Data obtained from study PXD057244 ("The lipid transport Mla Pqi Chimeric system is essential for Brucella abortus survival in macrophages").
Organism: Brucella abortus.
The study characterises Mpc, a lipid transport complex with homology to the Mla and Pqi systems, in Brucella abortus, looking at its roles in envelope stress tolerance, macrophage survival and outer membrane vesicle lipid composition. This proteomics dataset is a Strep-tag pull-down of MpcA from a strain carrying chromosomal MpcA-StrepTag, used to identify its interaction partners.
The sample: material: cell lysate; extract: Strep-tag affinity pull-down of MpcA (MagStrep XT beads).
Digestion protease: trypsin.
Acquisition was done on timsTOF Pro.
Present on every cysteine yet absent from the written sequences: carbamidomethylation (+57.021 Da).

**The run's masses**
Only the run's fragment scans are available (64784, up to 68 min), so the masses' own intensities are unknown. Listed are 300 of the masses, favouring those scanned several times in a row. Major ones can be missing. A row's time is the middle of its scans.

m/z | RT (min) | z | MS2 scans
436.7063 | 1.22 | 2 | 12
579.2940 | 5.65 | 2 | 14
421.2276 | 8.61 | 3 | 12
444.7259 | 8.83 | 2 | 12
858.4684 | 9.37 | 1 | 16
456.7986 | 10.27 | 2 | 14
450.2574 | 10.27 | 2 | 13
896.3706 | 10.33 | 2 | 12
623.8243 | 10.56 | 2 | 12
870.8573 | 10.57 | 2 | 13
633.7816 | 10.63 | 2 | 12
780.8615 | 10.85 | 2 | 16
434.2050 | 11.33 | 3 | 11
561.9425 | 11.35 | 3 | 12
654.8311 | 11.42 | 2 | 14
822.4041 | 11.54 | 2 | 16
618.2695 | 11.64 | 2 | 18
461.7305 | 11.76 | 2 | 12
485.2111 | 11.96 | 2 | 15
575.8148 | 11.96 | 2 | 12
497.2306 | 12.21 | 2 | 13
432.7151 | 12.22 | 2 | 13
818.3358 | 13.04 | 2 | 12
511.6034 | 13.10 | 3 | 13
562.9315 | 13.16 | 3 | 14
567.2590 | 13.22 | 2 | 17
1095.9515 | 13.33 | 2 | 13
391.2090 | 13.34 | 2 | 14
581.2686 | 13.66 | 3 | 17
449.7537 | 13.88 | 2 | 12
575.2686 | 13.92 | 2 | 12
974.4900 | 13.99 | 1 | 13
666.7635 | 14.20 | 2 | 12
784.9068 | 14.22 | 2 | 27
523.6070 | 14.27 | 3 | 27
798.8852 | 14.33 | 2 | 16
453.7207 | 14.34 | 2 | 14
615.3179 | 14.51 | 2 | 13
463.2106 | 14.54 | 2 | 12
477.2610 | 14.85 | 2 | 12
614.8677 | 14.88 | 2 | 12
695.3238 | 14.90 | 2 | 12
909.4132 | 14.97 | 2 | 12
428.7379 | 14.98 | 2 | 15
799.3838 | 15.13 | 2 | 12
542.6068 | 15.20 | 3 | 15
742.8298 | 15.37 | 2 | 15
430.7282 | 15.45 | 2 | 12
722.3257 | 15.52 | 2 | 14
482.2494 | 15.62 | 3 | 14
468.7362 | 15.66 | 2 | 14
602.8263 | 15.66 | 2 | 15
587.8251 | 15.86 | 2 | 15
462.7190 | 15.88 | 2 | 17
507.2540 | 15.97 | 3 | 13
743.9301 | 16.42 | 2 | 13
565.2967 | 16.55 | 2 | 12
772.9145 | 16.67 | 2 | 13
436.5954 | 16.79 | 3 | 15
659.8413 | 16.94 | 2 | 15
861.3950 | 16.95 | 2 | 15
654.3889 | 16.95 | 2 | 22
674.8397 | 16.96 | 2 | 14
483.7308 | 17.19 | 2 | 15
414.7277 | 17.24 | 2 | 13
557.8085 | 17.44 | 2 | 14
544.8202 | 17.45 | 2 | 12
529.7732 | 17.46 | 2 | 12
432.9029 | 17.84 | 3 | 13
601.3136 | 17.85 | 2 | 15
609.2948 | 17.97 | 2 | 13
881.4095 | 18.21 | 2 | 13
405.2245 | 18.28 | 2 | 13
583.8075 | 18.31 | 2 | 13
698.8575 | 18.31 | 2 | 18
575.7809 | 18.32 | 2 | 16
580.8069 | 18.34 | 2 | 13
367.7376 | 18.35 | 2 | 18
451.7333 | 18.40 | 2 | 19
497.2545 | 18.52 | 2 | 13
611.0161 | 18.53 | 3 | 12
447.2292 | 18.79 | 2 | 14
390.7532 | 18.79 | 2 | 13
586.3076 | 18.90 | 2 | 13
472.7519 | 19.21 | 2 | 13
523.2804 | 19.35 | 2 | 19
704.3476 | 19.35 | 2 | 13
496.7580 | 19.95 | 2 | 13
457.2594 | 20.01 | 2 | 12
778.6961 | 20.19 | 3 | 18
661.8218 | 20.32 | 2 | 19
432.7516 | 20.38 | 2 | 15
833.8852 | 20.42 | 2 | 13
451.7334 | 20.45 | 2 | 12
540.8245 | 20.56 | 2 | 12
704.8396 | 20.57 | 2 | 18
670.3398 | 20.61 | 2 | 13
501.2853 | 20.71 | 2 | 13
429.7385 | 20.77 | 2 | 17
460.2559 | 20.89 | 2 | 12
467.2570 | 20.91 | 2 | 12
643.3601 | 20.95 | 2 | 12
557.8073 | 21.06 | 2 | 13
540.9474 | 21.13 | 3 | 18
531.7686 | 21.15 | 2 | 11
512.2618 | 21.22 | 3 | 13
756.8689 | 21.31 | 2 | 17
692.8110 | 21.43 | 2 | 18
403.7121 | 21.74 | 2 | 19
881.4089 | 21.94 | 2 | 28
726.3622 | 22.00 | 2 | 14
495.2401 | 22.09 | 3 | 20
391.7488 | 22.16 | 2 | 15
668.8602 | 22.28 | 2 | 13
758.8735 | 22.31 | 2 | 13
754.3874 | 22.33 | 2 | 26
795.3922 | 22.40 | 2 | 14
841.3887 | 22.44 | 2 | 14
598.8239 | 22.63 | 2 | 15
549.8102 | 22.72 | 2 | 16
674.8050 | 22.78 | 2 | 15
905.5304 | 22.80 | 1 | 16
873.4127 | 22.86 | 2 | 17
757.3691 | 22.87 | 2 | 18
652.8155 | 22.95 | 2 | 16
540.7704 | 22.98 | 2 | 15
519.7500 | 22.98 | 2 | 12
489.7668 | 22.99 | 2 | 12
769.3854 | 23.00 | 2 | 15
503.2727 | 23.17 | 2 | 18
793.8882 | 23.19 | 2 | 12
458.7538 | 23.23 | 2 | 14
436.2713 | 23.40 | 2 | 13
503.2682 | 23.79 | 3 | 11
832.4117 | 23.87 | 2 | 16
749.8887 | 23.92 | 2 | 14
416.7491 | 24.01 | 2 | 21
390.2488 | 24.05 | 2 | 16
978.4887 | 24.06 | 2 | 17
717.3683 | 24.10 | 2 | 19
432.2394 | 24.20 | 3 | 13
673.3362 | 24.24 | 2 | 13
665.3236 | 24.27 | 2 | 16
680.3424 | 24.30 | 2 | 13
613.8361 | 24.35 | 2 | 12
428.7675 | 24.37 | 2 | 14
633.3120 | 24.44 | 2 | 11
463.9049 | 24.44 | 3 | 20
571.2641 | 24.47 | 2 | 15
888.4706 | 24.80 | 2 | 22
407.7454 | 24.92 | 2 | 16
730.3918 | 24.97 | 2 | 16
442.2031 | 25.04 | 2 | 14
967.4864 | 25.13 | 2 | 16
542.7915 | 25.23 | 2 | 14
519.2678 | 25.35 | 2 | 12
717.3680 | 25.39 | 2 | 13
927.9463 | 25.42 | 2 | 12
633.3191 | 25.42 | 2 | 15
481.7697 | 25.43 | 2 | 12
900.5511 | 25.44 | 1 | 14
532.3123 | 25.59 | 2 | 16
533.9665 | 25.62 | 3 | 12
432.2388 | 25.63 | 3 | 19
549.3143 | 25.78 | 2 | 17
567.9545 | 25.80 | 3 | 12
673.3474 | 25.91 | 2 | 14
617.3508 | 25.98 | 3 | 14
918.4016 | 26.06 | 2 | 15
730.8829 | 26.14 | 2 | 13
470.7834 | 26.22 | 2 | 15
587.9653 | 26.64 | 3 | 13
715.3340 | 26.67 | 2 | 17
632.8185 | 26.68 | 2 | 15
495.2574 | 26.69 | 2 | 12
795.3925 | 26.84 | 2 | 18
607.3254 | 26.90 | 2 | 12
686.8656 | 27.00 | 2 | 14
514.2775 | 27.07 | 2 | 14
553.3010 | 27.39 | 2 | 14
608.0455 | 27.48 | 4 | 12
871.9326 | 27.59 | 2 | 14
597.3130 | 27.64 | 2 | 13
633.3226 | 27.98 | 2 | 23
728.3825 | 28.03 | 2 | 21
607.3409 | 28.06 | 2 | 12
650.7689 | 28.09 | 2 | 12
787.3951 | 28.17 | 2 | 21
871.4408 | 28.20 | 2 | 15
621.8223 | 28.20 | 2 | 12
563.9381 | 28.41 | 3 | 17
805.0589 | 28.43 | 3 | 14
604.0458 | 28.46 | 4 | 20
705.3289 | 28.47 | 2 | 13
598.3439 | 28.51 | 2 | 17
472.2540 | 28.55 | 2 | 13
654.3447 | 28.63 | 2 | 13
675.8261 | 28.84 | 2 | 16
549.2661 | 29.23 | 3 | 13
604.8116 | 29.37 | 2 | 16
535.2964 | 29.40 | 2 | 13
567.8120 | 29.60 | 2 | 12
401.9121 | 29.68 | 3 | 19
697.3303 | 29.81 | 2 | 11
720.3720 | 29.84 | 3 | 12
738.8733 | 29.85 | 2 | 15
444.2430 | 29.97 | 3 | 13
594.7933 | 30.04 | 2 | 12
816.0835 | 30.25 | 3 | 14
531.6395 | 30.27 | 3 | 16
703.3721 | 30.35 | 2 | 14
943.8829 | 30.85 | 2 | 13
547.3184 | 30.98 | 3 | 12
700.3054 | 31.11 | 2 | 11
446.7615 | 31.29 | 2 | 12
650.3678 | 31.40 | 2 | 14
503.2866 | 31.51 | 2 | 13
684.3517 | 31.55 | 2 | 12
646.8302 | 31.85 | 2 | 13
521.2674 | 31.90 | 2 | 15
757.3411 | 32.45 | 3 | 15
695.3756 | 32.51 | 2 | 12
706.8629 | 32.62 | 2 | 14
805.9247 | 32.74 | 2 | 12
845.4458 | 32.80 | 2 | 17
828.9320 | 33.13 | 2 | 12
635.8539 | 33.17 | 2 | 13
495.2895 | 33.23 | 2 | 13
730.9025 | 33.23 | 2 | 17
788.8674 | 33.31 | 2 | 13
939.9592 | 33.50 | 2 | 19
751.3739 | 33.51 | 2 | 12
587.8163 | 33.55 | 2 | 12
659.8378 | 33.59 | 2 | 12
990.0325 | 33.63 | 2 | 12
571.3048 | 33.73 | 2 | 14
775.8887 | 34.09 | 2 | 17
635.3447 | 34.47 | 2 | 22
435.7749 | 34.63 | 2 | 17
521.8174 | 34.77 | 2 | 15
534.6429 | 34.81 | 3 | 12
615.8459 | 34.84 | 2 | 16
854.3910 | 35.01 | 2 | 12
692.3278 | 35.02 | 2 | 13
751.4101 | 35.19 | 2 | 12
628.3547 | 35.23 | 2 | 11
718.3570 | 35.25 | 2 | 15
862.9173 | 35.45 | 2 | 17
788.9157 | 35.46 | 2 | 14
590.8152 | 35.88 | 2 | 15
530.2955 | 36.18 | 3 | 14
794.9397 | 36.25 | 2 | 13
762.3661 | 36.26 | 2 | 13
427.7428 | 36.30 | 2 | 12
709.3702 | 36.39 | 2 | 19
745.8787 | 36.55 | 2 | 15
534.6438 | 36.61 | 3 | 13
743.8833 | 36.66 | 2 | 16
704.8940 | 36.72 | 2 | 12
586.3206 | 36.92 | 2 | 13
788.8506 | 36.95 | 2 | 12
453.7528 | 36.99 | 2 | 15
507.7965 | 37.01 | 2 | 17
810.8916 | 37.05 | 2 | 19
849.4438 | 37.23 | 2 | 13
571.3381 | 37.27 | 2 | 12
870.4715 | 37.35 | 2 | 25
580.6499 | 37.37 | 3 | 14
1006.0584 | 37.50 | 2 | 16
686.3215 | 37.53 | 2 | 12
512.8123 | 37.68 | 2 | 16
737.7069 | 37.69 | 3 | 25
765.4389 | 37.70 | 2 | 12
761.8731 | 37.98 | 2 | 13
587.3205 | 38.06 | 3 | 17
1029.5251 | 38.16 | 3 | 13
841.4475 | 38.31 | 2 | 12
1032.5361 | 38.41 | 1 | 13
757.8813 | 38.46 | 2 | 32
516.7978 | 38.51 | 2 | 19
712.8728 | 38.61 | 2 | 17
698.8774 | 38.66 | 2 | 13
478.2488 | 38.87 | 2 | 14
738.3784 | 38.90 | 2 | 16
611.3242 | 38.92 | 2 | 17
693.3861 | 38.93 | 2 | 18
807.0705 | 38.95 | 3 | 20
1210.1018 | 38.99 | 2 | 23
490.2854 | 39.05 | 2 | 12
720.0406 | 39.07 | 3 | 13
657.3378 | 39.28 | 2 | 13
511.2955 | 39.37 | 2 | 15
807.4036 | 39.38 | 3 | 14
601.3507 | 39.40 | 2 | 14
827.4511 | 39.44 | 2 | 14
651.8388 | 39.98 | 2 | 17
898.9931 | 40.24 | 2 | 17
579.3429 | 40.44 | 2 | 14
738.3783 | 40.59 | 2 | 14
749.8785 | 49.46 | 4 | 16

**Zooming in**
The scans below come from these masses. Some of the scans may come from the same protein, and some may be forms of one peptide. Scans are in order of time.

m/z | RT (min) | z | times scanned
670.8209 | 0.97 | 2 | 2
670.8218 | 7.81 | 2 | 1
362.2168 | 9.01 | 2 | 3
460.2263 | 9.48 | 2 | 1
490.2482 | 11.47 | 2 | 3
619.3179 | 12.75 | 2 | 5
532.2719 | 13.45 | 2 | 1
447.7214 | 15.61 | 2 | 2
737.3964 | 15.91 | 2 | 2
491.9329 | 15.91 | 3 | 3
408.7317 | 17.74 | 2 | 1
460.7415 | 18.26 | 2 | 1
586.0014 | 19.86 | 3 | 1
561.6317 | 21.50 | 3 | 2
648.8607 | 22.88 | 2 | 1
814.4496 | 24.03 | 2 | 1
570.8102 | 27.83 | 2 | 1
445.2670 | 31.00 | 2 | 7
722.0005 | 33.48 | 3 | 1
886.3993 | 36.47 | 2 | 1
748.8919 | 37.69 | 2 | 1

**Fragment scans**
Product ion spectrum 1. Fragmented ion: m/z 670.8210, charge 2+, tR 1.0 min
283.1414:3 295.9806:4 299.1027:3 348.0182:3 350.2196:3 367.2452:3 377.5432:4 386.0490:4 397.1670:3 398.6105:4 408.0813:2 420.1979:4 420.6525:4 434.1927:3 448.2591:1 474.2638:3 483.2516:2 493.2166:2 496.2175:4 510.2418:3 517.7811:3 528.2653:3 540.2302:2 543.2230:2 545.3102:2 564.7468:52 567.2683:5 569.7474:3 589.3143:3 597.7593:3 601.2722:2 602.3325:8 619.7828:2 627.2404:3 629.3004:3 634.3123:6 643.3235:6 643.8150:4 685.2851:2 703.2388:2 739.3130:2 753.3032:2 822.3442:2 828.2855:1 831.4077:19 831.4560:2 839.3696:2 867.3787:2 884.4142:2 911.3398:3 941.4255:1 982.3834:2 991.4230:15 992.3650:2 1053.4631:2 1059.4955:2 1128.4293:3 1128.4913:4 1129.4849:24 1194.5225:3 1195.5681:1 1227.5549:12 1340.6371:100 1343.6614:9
Possible sequences:
1) IVHCGGDGAGQAAK [0.99]
From: 3-hydroxyisobutyrate dehydrogenase (mmsB, Q57CI4)
Ion assignments:
350.2196  b_3
397.1670  int. VHC
434.1927  b_9²⁺
474.2638  y_5
496.2175  y_11²⁺
510.2418  b_4
545.3102  y_6
564.7468  y_12²⁺
567.2683  b_5
597.7593  b_13²⁺
602.3325  y_7
739.3130  b_7
831.4077  y_10
867.3787  b_9
991.4230  y_11
1128.4913  y_12
1194.5225  b_13
1227.5549  y_13
1340.6371  p

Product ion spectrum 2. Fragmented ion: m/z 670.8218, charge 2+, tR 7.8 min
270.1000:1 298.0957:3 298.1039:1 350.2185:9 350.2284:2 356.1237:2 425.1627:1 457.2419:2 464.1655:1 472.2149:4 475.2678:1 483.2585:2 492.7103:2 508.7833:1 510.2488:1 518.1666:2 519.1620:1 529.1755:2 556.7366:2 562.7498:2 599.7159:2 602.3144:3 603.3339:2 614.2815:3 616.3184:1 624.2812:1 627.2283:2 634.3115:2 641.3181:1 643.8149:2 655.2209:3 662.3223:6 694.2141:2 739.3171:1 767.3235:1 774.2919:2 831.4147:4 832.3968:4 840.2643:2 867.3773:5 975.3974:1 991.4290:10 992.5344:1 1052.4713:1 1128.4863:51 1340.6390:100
The same precursor as scan 1, but 7 min later. Shared peaks include scan 1's b_3, b_4, b_7, b_9, y_11 and y_12.
Possible sequences:
1) IVHCGGDGAGQAAK [0.99]
From: 3-hydroxyisobutyrate dehydrogenase (mmsB, Q57CI4)
Ion assignments:
350.2185  b_3
457.2419  y_5-NH3
510.2488  b_4
614.2815  y_13²⁺
739.3171  b_7
867.3773  b_9
991.4290  y_11
1052.4713  b_11
1128.4863  y_12
1340.6390  p

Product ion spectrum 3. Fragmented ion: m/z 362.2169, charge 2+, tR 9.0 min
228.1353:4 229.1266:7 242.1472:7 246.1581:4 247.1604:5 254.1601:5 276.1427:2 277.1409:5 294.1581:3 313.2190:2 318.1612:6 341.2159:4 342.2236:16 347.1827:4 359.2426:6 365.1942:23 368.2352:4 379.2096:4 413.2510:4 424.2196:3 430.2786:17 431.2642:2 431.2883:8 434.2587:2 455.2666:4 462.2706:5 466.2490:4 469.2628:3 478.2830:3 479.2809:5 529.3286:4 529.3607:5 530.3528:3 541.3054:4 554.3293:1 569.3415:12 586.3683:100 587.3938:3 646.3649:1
Possible sequences:
1) HGVALAR [0.98]
From: Homoserine dehydrogenase (hom, Q57CM2)
Ion assignments:
228.1353  int. GVA
229.1266  y_2-NH3
246.1581  y_2
276.1427  b_3-H2O
294.1581  b_3
347.1827  b_4-H2O
359.2426  y_3
365.1942  b_4
413.2510  y_4-NH3
430.2786  y_4
478.2830  b_5
569.3415  y_6-NH3
586.3683  y_6

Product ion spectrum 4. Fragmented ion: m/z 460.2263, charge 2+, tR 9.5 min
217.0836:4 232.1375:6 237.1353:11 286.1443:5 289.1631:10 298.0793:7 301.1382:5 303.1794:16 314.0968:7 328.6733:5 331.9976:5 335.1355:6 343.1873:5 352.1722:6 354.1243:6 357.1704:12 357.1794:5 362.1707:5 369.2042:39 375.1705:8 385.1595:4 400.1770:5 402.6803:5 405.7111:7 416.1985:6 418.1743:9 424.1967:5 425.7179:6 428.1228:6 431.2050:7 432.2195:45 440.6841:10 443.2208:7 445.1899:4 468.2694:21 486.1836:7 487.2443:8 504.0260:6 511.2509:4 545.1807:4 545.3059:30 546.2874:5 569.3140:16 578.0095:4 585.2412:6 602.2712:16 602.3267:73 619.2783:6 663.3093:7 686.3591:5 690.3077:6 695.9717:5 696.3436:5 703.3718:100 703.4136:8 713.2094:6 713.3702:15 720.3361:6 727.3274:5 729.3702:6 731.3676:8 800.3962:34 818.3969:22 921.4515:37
Possible sequences:
1) TDTGIEQR [0.99]
From: Homoserine dehydrogenase (hom, Q57CM2)
Ion assignments:
217.0836  b_2
303.1794  y_2
343.1873  y_6-H2O²⁺
432.2195  y_3
545.3059  y_4
602.3267  y_5
686.3591  y_6-NH3
703.3718  y_6
727.3274  b_7-H2O
800.3962  y_7-H2O
818.3969  y_7

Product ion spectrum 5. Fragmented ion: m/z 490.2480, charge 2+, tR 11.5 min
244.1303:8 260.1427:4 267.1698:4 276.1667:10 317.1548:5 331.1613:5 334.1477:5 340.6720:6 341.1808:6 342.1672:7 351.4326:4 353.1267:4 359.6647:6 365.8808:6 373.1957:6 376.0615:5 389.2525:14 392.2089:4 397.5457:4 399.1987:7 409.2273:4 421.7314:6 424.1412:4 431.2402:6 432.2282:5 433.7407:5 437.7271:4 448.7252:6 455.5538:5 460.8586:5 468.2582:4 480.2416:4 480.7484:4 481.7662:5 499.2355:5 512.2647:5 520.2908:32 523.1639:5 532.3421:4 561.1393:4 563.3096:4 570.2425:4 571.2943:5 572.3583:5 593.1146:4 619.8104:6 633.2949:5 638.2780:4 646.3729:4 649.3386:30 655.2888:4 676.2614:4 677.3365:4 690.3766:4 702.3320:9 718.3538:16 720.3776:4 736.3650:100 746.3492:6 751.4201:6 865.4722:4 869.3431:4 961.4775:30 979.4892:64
Possible sequences:
1) DKSEMLTR [0.99]
From: Homoserine dehydrogenase (hom, Q57CM2)
Ion assignments:
244.1303  b_2
276.1667  y_2
331.1613  b_3
389.2525  y_3
520.2908  y_4
649.3386  y_5
718.3538  y_6-H2O
736.3650  y_6
979.4892  p

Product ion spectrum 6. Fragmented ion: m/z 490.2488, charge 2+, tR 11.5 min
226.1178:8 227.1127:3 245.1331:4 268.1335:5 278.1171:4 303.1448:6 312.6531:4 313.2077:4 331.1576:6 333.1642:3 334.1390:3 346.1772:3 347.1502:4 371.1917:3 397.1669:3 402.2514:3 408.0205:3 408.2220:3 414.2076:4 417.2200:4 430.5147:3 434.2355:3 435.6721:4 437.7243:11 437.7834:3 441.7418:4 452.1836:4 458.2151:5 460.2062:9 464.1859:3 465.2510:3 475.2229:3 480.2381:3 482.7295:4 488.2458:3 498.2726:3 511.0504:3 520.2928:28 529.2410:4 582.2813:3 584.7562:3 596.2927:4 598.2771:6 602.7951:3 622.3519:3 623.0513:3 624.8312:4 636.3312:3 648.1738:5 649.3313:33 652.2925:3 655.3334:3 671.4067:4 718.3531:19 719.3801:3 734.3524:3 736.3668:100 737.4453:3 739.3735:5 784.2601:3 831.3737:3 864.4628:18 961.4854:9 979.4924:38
The same precursor as scan 5 and at about the same time. Recurring here: scan 5's b_3, y_4, y_5 and y_6.
Possible sequences:
1) DKSEMLTR [0.98]
From: Homoserine dehydrogenase (hom, Q57CM2)
Ion assignments:
226.1178  b_2-H2O
245.1331  int. ML
331.1576  b_3
346.1772  int. MLT
460.2062  b_4
475.2229  int. EMLT
520.2928  y_4
649.3313  y_5
718.3531  y_6-H2O
736.3668  y_6
864.4628  y_7
979.4924  p

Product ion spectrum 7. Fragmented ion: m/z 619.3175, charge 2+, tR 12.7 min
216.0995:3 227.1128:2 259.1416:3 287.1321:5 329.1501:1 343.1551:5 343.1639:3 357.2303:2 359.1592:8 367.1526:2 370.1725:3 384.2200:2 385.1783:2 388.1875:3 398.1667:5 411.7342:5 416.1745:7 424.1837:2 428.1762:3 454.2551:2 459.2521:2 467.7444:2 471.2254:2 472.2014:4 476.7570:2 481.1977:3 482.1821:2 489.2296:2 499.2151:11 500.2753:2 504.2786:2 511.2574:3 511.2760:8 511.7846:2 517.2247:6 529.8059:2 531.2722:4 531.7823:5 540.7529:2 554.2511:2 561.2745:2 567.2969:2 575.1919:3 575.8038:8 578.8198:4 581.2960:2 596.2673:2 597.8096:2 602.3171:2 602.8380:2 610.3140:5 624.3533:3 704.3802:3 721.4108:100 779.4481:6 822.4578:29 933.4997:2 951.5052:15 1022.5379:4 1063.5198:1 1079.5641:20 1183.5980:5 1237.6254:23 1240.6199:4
Possible sequences:
1) SAGAETPLGAHAR [0.99]
From: 3-hydroxyisobutyrate dehydrogenase (mmsB, Q57CI4)
Ion assignments:
216.0995  b_3
259.1416  a_4
287.1321  b_4
359.1592  int. GAET
398.1667  b_5-H2O
411.7342  y_8²⁺
416.1745  b_5
454.2551  y_4
467.7444  y_9-NH3²⁺
489.2296  a_6
499.2151  b_6-H2O
511.2760  y_5
517.2247  b_6
531.2722  y_11-H2O²⁺
567.2969  y_12-NH3²⁺
575.8038  y_12²⁺
596.2673  b_7-H2O
610.3140  p-H2O²⁺
624.3533  y_6
704.3802  y_7-NH3
721.4108  y_7
822.4578  y_8
933.4997  y_9-H2O
951.5052  y_9
1022.5379  y_10
1063.5198  b_12
1079.5641  y_11
1237.6254  p

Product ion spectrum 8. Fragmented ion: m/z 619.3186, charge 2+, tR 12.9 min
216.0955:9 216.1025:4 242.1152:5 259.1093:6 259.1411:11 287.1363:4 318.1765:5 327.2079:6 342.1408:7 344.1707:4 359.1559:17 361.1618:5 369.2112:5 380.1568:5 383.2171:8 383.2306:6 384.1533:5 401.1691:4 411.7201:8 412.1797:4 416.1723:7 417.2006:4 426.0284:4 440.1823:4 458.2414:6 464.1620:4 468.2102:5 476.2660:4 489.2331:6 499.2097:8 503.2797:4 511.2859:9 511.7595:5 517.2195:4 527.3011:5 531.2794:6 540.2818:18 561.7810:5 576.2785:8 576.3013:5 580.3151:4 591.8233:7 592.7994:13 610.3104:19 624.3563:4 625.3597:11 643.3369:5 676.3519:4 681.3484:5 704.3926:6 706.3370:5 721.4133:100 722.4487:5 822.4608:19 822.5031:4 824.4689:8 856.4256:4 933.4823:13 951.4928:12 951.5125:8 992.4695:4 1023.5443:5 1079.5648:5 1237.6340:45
Same precursor as scan 7 and at about the same time. Recurring here: that scan's b_4, b_5, b_6, y_6, y_7, y_8, y_9 and y_11.
Possible sequences:
1) SAGAETPLGAHAR [0.99]
From: 3-hydroxyisobutyrate dehydrogenase (mmsB, Q57CI4)
Ion assignments:
216.0955  b_3
259.1411  a_4
287.1363  b_4
359.1559  int. GAET
369.2112  int. TPLG
383.2171  y_3
416.1723  b_5
489.2331  a_6
499.2097  b_6-H2O
517.2195  b_6
531.2794  y_11-H2O²⁺
540.2818  y_11²⁺
610.3104  p-H2O²⁺
624.3563  y_6
704.3926  y_7-NH3
721.4133  y_7
822.4608  y_8
933.4823  y_9-H2O
951.4928  y_9
992.4695  b_11
1079.5648  y_11

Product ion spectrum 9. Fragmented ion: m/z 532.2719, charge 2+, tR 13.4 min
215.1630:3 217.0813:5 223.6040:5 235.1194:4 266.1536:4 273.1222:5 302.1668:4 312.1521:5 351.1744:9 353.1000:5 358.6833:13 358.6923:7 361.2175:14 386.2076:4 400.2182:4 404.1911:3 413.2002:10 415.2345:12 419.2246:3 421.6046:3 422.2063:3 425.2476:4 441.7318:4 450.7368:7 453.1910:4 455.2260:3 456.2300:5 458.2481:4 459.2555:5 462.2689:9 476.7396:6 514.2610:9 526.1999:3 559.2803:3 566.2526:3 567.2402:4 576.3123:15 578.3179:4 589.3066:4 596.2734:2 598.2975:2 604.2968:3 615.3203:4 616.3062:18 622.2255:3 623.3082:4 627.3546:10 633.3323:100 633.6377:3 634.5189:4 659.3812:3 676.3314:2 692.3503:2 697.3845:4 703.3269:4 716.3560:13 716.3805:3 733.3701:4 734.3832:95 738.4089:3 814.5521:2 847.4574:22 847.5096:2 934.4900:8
Possible sequences:
1) ESLTGNTVSR [0.99]
From: Homoserine dehydrogenase (hom, Q57CM2)
Ion assignments:
217.0813  b_2
273.1222  int. TGN
302.1668  a_3
312.1521  b_3-H2O
358.6923  y_7-H2O²⁺
361.2175  y_3
413.2002  b_4-H2O
415.2345  y_8-H2O²⁺
462.2689  y_4
559.2803  y_5-NH3
576.3123  y_5
615.3203  y_6-H2O
616.3062  y_6-NH3
633.3323  y_6
703.3269  b_7
716.3805  y_7-H2O
734.3832  y_7
847.4574  y_8
934.4900  y_9

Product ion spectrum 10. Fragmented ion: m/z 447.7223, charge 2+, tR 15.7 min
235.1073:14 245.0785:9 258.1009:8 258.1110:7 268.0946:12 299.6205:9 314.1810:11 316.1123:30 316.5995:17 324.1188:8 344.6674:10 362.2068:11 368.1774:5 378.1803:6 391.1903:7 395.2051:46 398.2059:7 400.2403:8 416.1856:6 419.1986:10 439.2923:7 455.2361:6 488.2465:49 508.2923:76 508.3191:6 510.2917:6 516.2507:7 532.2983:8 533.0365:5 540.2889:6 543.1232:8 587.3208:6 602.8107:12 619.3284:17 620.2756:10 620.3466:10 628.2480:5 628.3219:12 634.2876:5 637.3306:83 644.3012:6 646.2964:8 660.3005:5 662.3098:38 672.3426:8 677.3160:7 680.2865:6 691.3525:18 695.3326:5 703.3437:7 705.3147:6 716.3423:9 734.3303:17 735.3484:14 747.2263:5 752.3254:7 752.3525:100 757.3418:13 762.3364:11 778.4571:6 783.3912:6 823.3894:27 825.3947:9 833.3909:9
Possible sequences:
1) AADELGYR [0.99]
From: Homoserine dehydrogenase (hom, Q57CM2)
Ion assignments:
258.1110  b_3
316.1123  int. ADE
378.1803  y_3-NH3
395.2051  y_3
508.2923  y_4
619.3284  y_5-H2O
637.3306  y_5
752.3525  y_6
823.3894  y_7

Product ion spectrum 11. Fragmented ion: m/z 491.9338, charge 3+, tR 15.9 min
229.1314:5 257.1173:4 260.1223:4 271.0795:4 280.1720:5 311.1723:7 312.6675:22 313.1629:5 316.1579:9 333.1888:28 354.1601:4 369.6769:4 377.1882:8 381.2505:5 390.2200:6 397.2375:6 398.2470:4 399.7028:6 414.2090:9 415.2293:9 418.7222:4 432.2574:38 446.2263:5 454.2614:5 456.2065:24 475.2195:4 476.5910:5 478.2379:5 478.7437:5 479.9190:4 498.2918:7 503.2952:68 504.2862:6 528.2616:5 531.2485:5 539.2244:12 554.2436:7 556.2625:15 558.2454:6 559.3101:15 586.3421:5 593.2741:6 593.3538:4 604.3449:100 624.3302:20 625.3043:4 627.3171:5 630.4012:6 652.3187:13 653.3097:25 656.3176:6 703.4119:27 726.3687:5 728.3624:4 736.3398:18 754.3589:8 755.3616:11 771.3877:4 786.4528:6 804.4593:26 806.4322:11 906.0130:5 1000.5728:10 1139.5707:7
Possible sequences:
1) QCGKPVTVTAVSAR [0.99]
From: Homoserine dehydrogenase (hom, Q57CM2)
Ion assignments:
229.1314  y_2-NH3
333.1888  y_3
377.1882  b_7-H2O²⁺
415.2293  y_4-NH3
432.2574  y_4
456.2065  b_4-H2O
498.2918  int. PVTVT
503.2952  y_5
554.2436  b_5-NH3
593.3538  y_12²⁺
604.3449  y_6
653.3097  b_6-NH3
703.4119  y_7
754.3589  b_7-NH3
771.3877  b_7
786.4528  y_8-H2O
804.4593  y_8
1000.5728  y_10

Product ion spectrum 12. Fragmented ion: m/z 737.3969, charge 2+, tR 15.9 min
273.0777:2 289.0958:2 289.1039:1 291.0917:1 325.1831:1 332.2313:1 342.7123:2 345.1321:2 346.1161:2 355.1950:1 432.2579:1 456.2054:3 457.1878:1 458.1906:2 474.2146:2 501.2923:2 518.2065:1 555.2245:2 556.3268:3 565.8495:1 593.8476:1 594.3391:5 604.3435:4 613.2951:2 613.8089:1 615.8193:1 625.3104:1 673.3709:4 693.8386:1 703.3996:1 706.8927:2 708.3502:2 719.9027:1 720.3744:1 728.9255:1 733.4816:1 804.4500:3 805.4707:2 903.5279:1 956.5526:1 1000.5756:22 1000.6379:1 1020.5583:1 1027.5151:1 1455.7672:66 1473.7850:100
The same neutral mass as scan 11, in a different charge state and at about the same time. The peaks in common include that scan's y_4, y_6, y_7, y_8 and y_10.
Possible sequences:
1) QCGKPVTVTAVSAR [0.99]
From: Homoserine dehydrogenase (hom, Q57CM2)
Ion assignments:
289.0958  b_2
346.1161  b_3
432.2579  y_4
456.2054  b_4-H2O
457.1878  b_4-NH3
474.2146  b_4
556.3268  y_11-NH3²⁺
604.3435  y_6
673.3709  y_13²⁺
703.3996  y_7
804.4500  y_8
903.5279  y_9
1000.5756  y_10
1473.7850  p

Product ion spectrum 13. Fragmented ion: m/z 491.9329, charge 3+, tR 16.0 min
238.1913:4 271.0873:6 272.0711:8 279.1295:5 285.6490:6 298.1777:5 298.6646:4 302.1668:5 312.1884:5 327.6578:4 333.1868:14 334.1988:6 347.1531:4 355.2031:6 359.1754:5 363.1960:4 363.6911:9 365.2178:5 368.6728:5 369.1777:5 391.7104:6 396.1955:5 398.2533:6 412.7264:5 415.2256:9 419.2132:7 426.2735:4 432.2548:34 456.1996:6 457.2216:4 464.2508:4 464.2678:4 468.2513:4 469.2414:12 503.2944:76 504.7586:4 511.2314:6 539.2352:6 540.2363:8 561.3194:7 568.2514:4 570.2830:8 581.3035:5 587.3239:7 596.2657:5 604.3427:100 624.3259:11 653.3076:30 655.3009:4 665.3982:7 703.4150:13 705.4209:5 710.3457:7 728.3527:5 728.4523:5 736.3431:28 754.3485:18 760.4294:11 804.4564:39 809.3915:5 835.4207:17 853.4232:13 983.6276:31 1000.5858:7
The same neutral mass as scan 12, at another charge and at about the same time. The peaks in common include that scan's y_4, y_6, y_7, y_8 and y_10.
Possible sequences:
1) QCGKPVTVTAVSAR [0.99]
From: Homoserine dehydrogenase (hom, Q57CM2)
Ion assignments:
271.0873  b_2-H2O
272.0711  b_2-NH3
298.1777  int. PVT
333.1868  y_3
415.2256  y_4-NH3
426.2735  int. KPVT
432.2548  y_4
456.1996  b_4-H2O
503.2944  y_5
587.3239  y_6-NH3
604.3427  y_6
653.3076  b_6-NH3
703.4150  y_7
754.3485  b_7-NH3
804.4564  y_8
853.4232  b_8-NH3
1000.5858  y_10

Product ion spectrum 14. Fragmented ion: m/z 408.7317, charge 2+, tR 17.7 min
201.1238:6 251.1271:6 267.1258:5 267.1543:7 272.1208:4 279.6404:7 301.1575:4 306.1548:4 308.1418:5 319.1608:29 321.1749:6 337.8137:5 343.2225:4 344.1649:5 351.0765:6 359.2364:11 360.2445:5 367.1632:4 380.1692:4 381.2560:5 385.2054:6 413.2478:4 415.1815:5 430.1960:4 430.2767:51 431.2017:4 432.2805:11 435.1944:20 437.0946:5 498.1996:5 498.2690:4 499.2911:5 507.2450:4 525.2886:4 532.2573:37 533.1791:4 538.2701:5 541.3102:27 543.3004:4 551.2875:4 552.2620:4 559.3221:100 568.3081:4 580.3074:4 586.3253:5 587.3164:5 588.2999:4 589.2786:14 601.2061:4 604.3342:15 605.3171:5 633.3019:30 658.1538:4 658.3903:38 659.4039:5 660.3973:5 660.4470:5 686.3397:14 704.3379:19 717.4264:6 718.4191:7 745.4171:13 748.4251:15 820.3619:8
Possible sequences:
1) ASVEAALR [0.99]
From: Homoserine dehydrogenase (hom, Q57CM2)
Ion assignments:
359.2364  y_3
385.2054  int. EAAL
413.2478  y_4-NH3
430.2767  y_4
541.3102  y_5-H2O
559.3221  y_5
658.3903  y_6
745.4171  y_7

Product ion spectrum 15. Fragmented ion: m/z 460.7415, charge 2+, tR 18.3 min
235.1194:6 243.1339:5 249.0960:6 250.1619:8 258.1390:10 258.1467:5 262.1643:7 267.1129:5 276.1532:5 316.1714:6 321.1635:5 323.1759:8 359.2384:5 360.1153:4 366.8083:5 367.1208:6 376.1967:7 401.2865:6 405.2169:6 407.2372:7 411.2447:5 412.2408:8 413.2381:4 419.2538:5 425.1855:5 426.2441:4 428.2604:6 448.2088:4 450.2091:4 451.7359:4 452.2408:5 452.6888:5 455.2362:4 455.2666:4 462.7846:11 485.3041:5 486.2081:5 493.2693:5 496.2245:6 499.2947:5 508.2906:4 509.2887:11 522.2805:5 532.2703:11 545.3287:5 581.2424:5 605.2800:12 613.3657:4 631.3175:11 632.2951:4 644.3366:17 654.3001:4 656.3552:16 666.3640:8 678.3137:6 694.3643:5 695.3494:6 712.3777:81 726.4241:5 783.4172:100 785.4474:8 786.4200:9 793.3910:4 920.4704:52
Possible sequences:
1) HAGGYFIR [0.90]
From: Homoserine dehydrogenase (hom, Q57CM2)
Ion assignments:
451.7359  p-H2O²⁺
486.2081  b_5
695.3494  y_6-NH3
712.3777  y_6
783.4172  y_7
920.4704  p

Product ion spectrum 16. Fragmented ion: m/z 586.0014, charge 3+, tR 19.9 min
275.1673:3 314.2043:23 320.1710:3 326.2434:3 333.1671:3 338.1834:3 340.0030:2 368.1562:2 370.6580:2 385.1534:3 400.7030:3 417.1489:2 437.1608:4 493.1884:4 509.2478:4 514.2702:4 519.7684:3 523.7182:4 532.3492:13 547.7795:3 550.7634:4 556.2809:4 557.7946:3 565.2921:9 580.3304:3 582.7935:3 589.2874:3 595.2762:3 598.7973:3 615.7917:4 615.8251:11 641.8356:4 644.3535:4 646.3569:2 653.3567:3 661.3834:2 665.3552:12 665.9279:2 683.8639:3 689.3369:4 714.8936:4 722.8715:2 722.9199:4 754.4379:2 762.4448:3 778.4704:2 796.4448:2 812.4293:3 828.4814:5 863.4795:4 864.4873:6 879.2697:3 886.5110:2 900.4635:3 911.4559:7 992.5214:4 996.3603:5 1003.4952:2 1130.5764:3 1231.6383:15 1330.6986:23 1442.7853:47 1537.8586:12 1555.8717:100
Possible sequences:
1) TVILVTHETTESAVKK [0.99]
From: Homoserine dehydrogenase (hom, Q57CM2)
Ion assignments:
314.2043  b_3
320.1710  int. VTH-H2O
326.2434  int. VIL
338.1834  int. VTH
368.1562  int. THE
532.3492  y_5
556.2809  y_10-H2O²⁺
565.2921  y_10²⁺
580.3304  p-NH3³⁺
615.8251  y_11²⁺
644.3535  y_6-NH3
661.3834  y_6
665.3552  y_12²⁺
762.4448  y_7
796.4448  b_15-H2O²⁺
863.4795  y_8
992.5214  y_9
1442.7853  y_13
1537.8586  y_14-H2O
1555.8717  y_14

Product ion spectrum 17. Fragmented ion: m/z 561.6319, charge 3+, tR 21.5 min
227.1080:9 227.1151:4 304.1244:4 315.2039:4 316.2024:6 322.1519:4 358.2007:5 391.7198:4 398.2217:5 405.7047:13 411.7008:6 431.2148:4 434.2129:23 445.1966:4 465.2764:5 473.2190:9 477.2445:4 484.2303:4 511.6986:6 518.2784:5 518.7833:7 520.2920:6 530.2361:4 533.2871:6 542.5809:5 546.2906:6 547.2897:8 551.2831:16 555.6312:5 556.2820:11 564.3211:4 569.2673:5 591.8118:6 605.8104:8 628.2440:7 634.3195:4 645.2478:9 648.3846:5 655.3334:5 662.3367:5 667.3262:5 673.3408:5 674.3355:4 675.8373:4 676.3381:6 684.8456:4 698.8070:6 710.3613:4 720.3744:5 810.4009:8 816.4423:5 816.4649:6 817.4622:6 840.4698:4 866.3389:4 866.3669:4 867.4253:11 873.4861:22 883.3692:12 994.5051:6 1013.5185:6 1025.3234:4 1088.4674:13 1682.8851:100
Possible sequences:
1) SRPGFQHGPVFGTPAK [0.99]
From: Homoserine dehydrogenase (hom, Q57CM2)
Ion assignments:
227.1151  b_2-NH3
315.2039  y_3
405.7047  b_7²⁺
434.2129  b_8²⁺
555.6312  p-H2O³⁺
605.8104  b_11²⁺
634.3195  b_12²⁺
655.3334  b_6-H2O
673.3408  b_6
675.8373  b_13-H2O²⁺
676.3381  b_13-NH3²⁺
684.8456  b_13²⁺
720.3744  y_14²⁺
810.4009  b_7
816.4649  y_8
867.4253  b_8
873.4861  y_9
1682.8851  p

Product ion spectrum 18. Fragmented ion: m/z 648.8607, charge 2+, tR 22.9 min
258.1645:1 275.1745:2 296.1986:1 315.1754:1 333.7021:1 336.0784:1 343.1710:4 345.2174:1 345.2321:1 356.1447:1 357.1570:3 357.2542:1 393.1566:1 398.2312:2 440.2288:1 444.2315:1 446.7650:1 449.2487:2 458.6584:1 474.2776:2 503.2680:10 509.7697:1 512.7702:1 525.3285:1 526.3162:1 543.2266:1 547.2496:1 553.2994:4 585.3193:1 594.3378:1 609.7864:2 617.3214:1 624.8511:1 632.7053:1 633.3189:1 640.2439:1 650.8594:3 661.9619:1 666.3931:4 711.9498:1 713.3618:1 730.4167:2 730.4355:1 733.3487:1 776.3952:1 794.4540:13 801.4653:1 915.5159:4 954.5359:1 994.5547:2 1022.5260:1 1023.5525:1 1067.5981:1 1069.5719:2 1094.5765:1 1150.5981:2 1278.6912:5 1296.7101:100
Possible sequences:
1) RGEPILQPMAGK [0.99]
From: 3-hydroxyisobutyrate dehydrogenase (mmsB, Q57CI4)
Ion assignments:
275.1745  y_3
315.1754  a_3
333.7021  b_6²⁺
343.1710  b_3
357.1570  int. QPM
440.2288  b_4
503.2680  y_5
553.2994  b_5
666.3931  b_6
794.4540  b_7
954.5359  y_9
994.5547  a_9
1022.5260  b_9
1150.5981  b_11
1296.7101  p

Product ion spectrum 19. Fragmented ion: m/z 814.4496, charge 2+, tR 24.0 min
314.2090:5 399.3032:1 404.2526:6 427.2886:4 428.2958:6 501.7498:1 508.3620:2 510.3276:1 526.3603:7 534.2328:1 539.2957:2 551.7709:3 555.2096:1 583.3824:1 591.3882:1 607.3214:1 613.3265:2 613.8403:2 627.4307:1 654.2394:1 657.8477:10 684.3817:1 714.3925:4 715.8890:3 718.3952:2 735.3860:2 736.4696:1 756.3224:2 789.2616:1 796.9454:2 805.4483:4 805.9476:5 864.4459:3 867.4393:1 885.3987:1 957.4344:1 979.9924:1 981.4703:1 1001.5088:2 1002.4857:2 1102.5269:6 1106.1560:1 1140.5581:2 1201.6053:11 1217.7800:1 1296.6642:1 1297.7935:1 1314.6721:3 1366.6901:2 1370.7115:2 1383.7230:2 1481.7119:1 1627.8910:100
Against scan 16, this peptide measures about 128.10 Da lighter. The peaks in common include scan 16's b_3. Moved by the same mass, divided by the ion's charge: scan 16's y_5 to 404.2526 (y_4 here), y_8 to 735.3860 (y_7 here), y_11²⁺ to 551.7709 (y_10²⁺ here), y_13 to 1314.6721 (y_12 here).
Possible sequences:
1) TVILVTHETTESAVK [0.99]
From: Homoserine dehydrogenase (hom, Q57CM2)
Ion assignments:
314.2090  b_3
404.2526  y_4
427.2886  b_4
526.3603  b_5
539.2957  b_10-H2O²⁺
551.7709  y_10²⁺
657.8477  y_12²⁺
714.3925  y_13²⁺
735.3860  y_7
805.4483  p-H2O²⁺
805.9476  p-NH3²⁺
864.4459  y_8
1001.5088  y_9
1102.5269  y_10
1201.6053  y_11
1296.6642  y_12-H2O
1314.6721  y_12
1627.8910  p

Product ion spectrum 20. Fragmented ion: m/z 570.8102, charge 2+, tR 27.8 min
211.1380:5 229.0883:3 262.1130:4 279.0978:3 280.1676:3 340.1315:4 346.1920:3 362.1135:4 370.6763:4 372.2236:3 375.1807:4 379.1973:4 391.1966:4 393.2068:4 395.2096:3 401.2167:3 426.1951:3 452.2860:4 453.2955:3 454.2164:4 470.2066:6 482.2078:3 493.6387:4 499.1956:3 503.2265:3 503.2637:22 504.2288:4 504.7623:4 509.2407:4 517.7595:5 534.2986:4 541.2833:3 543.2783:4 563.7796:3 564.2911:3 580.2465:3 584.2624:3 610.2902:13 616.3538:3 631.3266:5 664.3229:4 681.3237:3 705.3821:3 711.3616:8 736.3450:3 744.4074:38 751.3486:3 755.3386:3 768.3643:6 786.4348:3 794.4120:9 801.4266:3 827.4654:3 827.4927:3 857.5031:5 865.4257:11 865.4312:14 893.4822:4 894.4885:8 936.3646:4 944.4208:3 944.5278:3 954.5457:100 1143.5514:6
Possible sequences:
1) GEPILQPMAGK [0.99]
From: 3-hydroxyisobutyrate dehydrogenase (mmsB, Q57CI4)
Ion assignments:
379.1973  b_4-H2O
452.2860  int. PILQ
503.2637  y_5
631.3266  y_6
744.4074  y_7
857.5031  y_8
954.5457  y_9

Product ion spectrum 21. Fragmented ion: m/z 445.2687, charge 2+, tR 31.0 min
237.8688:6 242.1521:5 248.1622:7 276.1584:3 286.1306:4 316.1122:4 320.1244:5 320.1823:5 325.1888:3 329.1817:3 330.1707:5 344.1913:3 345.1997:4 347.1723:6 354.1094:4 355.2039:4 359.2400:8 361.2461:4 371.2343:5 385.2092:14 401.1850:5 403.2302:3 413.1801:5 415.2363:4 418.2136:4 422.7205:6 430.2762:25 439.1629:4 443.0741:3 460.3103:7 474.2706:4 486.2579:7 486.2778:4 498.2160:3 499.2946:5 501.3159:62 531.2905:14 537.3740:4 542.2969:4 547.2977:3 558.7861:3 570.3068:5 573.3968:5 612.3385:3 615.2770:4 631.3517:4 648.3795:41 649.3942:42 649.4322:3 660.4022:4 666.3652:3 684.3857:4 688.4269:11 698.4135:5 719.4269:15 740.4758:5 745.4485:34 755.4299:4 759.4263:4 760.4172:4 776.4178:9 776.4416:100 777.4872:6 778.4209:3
Possible sequences:
1) IGAFAAIAR [0.99]
From: Homoserine dehydrogenase (hom, Q57CM2)
Ion assignments:
242.1521  b_3
347.1723  int. GAFA
359.2400  y_3
430.2762  y_4
501.3159  y_5
531.2905  b_6
631.3517  y_6-NH3
648.3795  y_6
719.4269  y_7
759.4263  y_8-NH3
776.4416  y_8

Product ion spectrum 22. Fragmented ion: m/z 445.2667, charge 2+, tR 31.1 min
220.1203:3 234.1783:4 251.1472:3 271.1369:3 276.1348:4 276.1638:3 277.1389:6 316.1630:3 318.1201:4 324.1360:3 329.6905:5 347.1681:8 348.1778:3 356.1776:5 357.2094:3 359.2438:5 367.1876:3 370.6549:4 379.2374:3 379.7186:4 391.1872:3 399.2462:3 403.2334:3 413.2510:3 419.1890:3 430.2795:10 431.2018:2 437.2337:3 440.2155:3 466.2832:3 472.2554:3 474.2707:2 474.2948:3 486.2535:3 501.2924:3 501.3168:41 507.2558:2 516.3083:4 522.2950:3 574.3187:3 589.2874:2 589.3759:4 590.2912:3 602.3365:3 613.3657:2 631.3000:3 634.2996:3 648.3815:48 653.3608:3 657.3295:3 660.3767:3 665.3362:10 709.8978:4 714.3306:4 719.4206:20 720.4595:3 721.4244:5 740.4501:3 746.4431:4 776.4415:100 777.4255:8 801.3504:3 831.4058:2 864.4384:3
Same precursor as scan 21 and at about the same time. Shared peaks include scan 21's y_3, y_4, y_5, y_6, y_7 and y_8.
Possible sequences:
1) IGAFAAIAR [0.99]
From: Homoserine dehydrogenase (hom, Q57CM2)
Ion assignments:
276.1348  int. GAF
359.2438  y_3
403.2334  int. FAAI
413.2510  y_4-NH3
430.2795  y_4
501.3168  y_5
648.3815  y_6
719.4206  y_7
776.4415  y_8

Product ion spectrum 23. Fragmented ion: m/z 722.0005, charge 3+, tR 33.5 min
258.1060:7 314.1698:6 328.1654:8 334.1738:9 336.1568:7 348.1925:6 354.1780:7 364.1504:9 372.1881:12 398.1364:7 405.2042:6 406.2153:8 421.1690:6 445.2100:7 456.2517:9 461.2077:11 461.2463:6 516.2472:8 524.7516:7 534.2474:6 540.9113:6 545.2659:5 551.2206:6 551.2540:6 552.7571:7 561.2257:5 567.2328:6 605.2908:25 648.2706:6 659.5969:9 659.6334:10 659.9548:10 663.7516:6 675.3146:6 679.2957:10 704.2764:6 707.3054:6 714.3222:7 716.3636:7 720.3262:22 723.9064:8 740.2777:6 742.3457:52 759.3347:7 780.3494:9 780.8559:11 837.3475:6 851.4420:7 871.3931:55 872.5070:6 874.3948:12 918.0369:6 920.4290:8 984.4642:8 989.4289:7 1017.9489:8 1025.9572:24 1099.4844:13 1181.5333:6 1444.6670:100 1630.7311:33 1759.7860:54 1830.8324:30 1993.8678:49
Possible sequences:
1) LGYAEADPTFDIEGNDTAHK [0.99]
From: Homoserine dehydrogenase (hom, Q57CM2)
Ion assignments:
334.1738  b_3
364.1504  int. YAE
421.1690  int. GYAE
456.2517  y_4
516.2472  b_5-H2O
534.2474  b_5
605.2908  b_6
714.3222  y_13-NH3²⁺
720.3262  b_7
742.3457  y_7
780.3494  y_14²⁺
780.8559  y_14²⁺ 13C
871.3931  y_8
984.4642  y_9
1025.9572  y_19²⁺
1099.4844  y_10
1444.6670  y_13
1630.7311  y_15
1759.7860  y_16
1830.8324  y_17
1993.8678  y_18

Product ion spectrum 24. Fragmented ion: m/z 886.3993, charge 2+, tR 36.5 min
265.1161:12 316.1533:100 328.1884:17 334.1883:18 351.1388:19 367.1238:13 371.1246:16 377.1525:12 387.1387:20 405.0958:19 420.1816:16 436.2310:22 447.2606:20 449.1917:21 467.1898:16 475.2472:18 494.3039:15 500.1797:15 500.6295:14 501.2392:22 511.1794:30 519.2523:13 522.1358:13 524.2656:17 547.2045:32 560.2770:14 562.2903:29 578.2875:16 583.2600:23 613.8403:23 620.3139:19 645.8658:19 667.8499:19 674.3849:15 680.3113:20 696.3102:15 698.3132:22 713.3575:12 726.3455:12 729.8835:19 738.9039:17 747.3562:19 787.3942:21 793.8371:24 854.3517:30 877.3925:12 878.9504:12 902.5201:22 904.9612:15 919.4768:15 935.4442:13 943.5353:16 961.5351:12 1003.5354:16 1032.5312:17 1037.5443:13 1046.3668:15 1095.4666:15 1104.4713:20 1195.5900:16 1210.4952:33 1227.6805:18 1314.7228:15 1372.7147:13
Possible sequences:
1) DSLFVDCSTIDADSAR [0.90]
From: 3-hydroxyisobutyrate dehydrogenase (mmsB, Q57CI4)
Ion assignments:
316.1533  b_3
447.2606  int. SLFV
501.2392  y_5-H2O
519.2523  y_5
562.2903  b_5
747.3562  y_7
877.3925  p-H2O²⁺
935.4442  y_9
1095.4666  y_10
1210.4952  y_11

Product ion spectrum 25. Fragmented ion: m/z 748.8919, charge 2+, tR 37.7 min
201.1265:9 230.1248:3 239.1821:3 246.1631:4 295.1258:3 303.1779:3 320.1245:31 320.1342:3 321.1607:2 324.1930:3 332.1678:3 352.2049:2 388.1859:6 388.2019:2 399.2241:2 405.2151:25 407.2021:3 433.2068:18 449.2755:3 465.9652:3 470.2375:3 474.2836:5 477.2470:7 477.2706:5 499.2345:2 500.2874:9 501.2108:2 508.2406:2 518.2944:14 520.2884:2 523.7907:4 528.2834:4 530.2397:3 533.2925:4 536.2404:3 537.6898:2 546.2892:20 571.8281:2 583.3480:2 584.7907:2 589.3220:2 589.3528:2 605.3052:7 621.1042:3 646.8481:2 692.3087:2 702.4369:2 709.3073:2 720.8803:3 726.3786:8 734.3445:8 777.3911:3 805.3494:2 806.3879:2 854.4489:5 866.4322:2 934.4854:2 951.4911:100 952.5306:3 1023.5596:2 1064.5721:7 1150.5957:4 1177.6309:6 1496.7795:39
Possible sequences:
1) GFDLLPQHLEEAK [0.99]
From: 3-hydroxyisobutyrate dehydrogenase (mmsB, Q57CI4)
Ion assignments:
201.1265  y_2-NH3
320.1245  b_3
405.2151  a_4
433.2068  b_4
518.2944  a_5
523.7907  y_9-H2O²⁺
528.2834  b_5-H2O
546.2892  b_5
589.3220  y_5
605.3052  int. PQHLE
646.8481  y_11²⁺
726.3786  y_6
734.3445  int. PQHLEE
854.4489  y_7
951.4911  y_8
1064.5721  y_9
1150.5957  b_10
1496.7795  p

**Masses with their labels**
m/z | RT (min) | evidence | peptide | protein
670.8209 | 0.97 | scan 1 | IVHCGGDGAGQAAK | mmsB
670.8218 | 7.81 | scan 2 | IVHCGGDGAGQAAK | mmsB
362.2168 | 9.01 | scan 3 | HGVALAR | hom
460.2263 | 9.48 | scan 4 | TDTGIEQR | hom
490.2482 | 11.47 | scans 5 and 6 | DKSEMLTR | hom
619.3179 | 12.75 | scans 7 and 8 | SAGAETPLGAHAR | mmsB
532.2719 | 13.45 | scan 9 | ESLTGNTVSR | hom
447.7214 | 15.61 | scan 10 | AADELGYR | hom
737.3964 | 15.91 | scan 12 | QCGKPVTVTAVSAR | hom
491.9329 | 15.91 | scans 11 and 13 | QCGKPVTVTAVSAR | hom
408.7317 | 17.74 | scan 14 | ASVEAALR | hom
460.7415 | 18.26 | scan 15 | HAGGYFIR | hom
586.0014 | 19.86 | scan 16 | TVILVTHETTESAVKK | hom
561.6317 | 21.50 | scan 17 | SRPGFQHGPVFGTPAK | hom
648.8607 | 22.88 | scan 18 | RGEPILQPMAGK | mmsB
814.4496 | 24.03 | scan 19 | TVILVTHETTESAVK | hom
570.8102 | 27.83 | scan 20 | GEPILQPMAGK | mmsB
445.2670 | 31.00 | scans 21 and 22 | IGAFAAIAR | hom
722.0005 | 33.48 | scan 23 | LGYAEADPTFDIEGNDTAHK | hom
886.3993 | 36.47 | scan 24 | DSLFVDCSTIDADSAR | mmsB
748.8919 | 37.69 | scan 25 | GFDLLPQHLEEAK | mmsB

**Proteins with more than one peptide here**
- Scans 1, 2, 7, 8, 18, 20, 24 and 25: 6 peptides of 3-hydroxyisobutyrate dehydrogenase (mmsB, Q57CI4). These scans cover residues 29-41, 85-100, 143-168 and 254-266 of its 296 residues.
- Scans 3, 4, 5, 6, 9, 10, 11, 12, 13, 14, 15, 16, 17, 19, 21, 22 and 23: 13 peptides of Homoserine dehydrogenase (hom, Q57CM2). These scans cover residues 25-46, 90-97, 113-119, 146-155, 188-207, 240-247, 257-264, 322-337, 350-357, 364-372 and 400-415 of its 439 residues.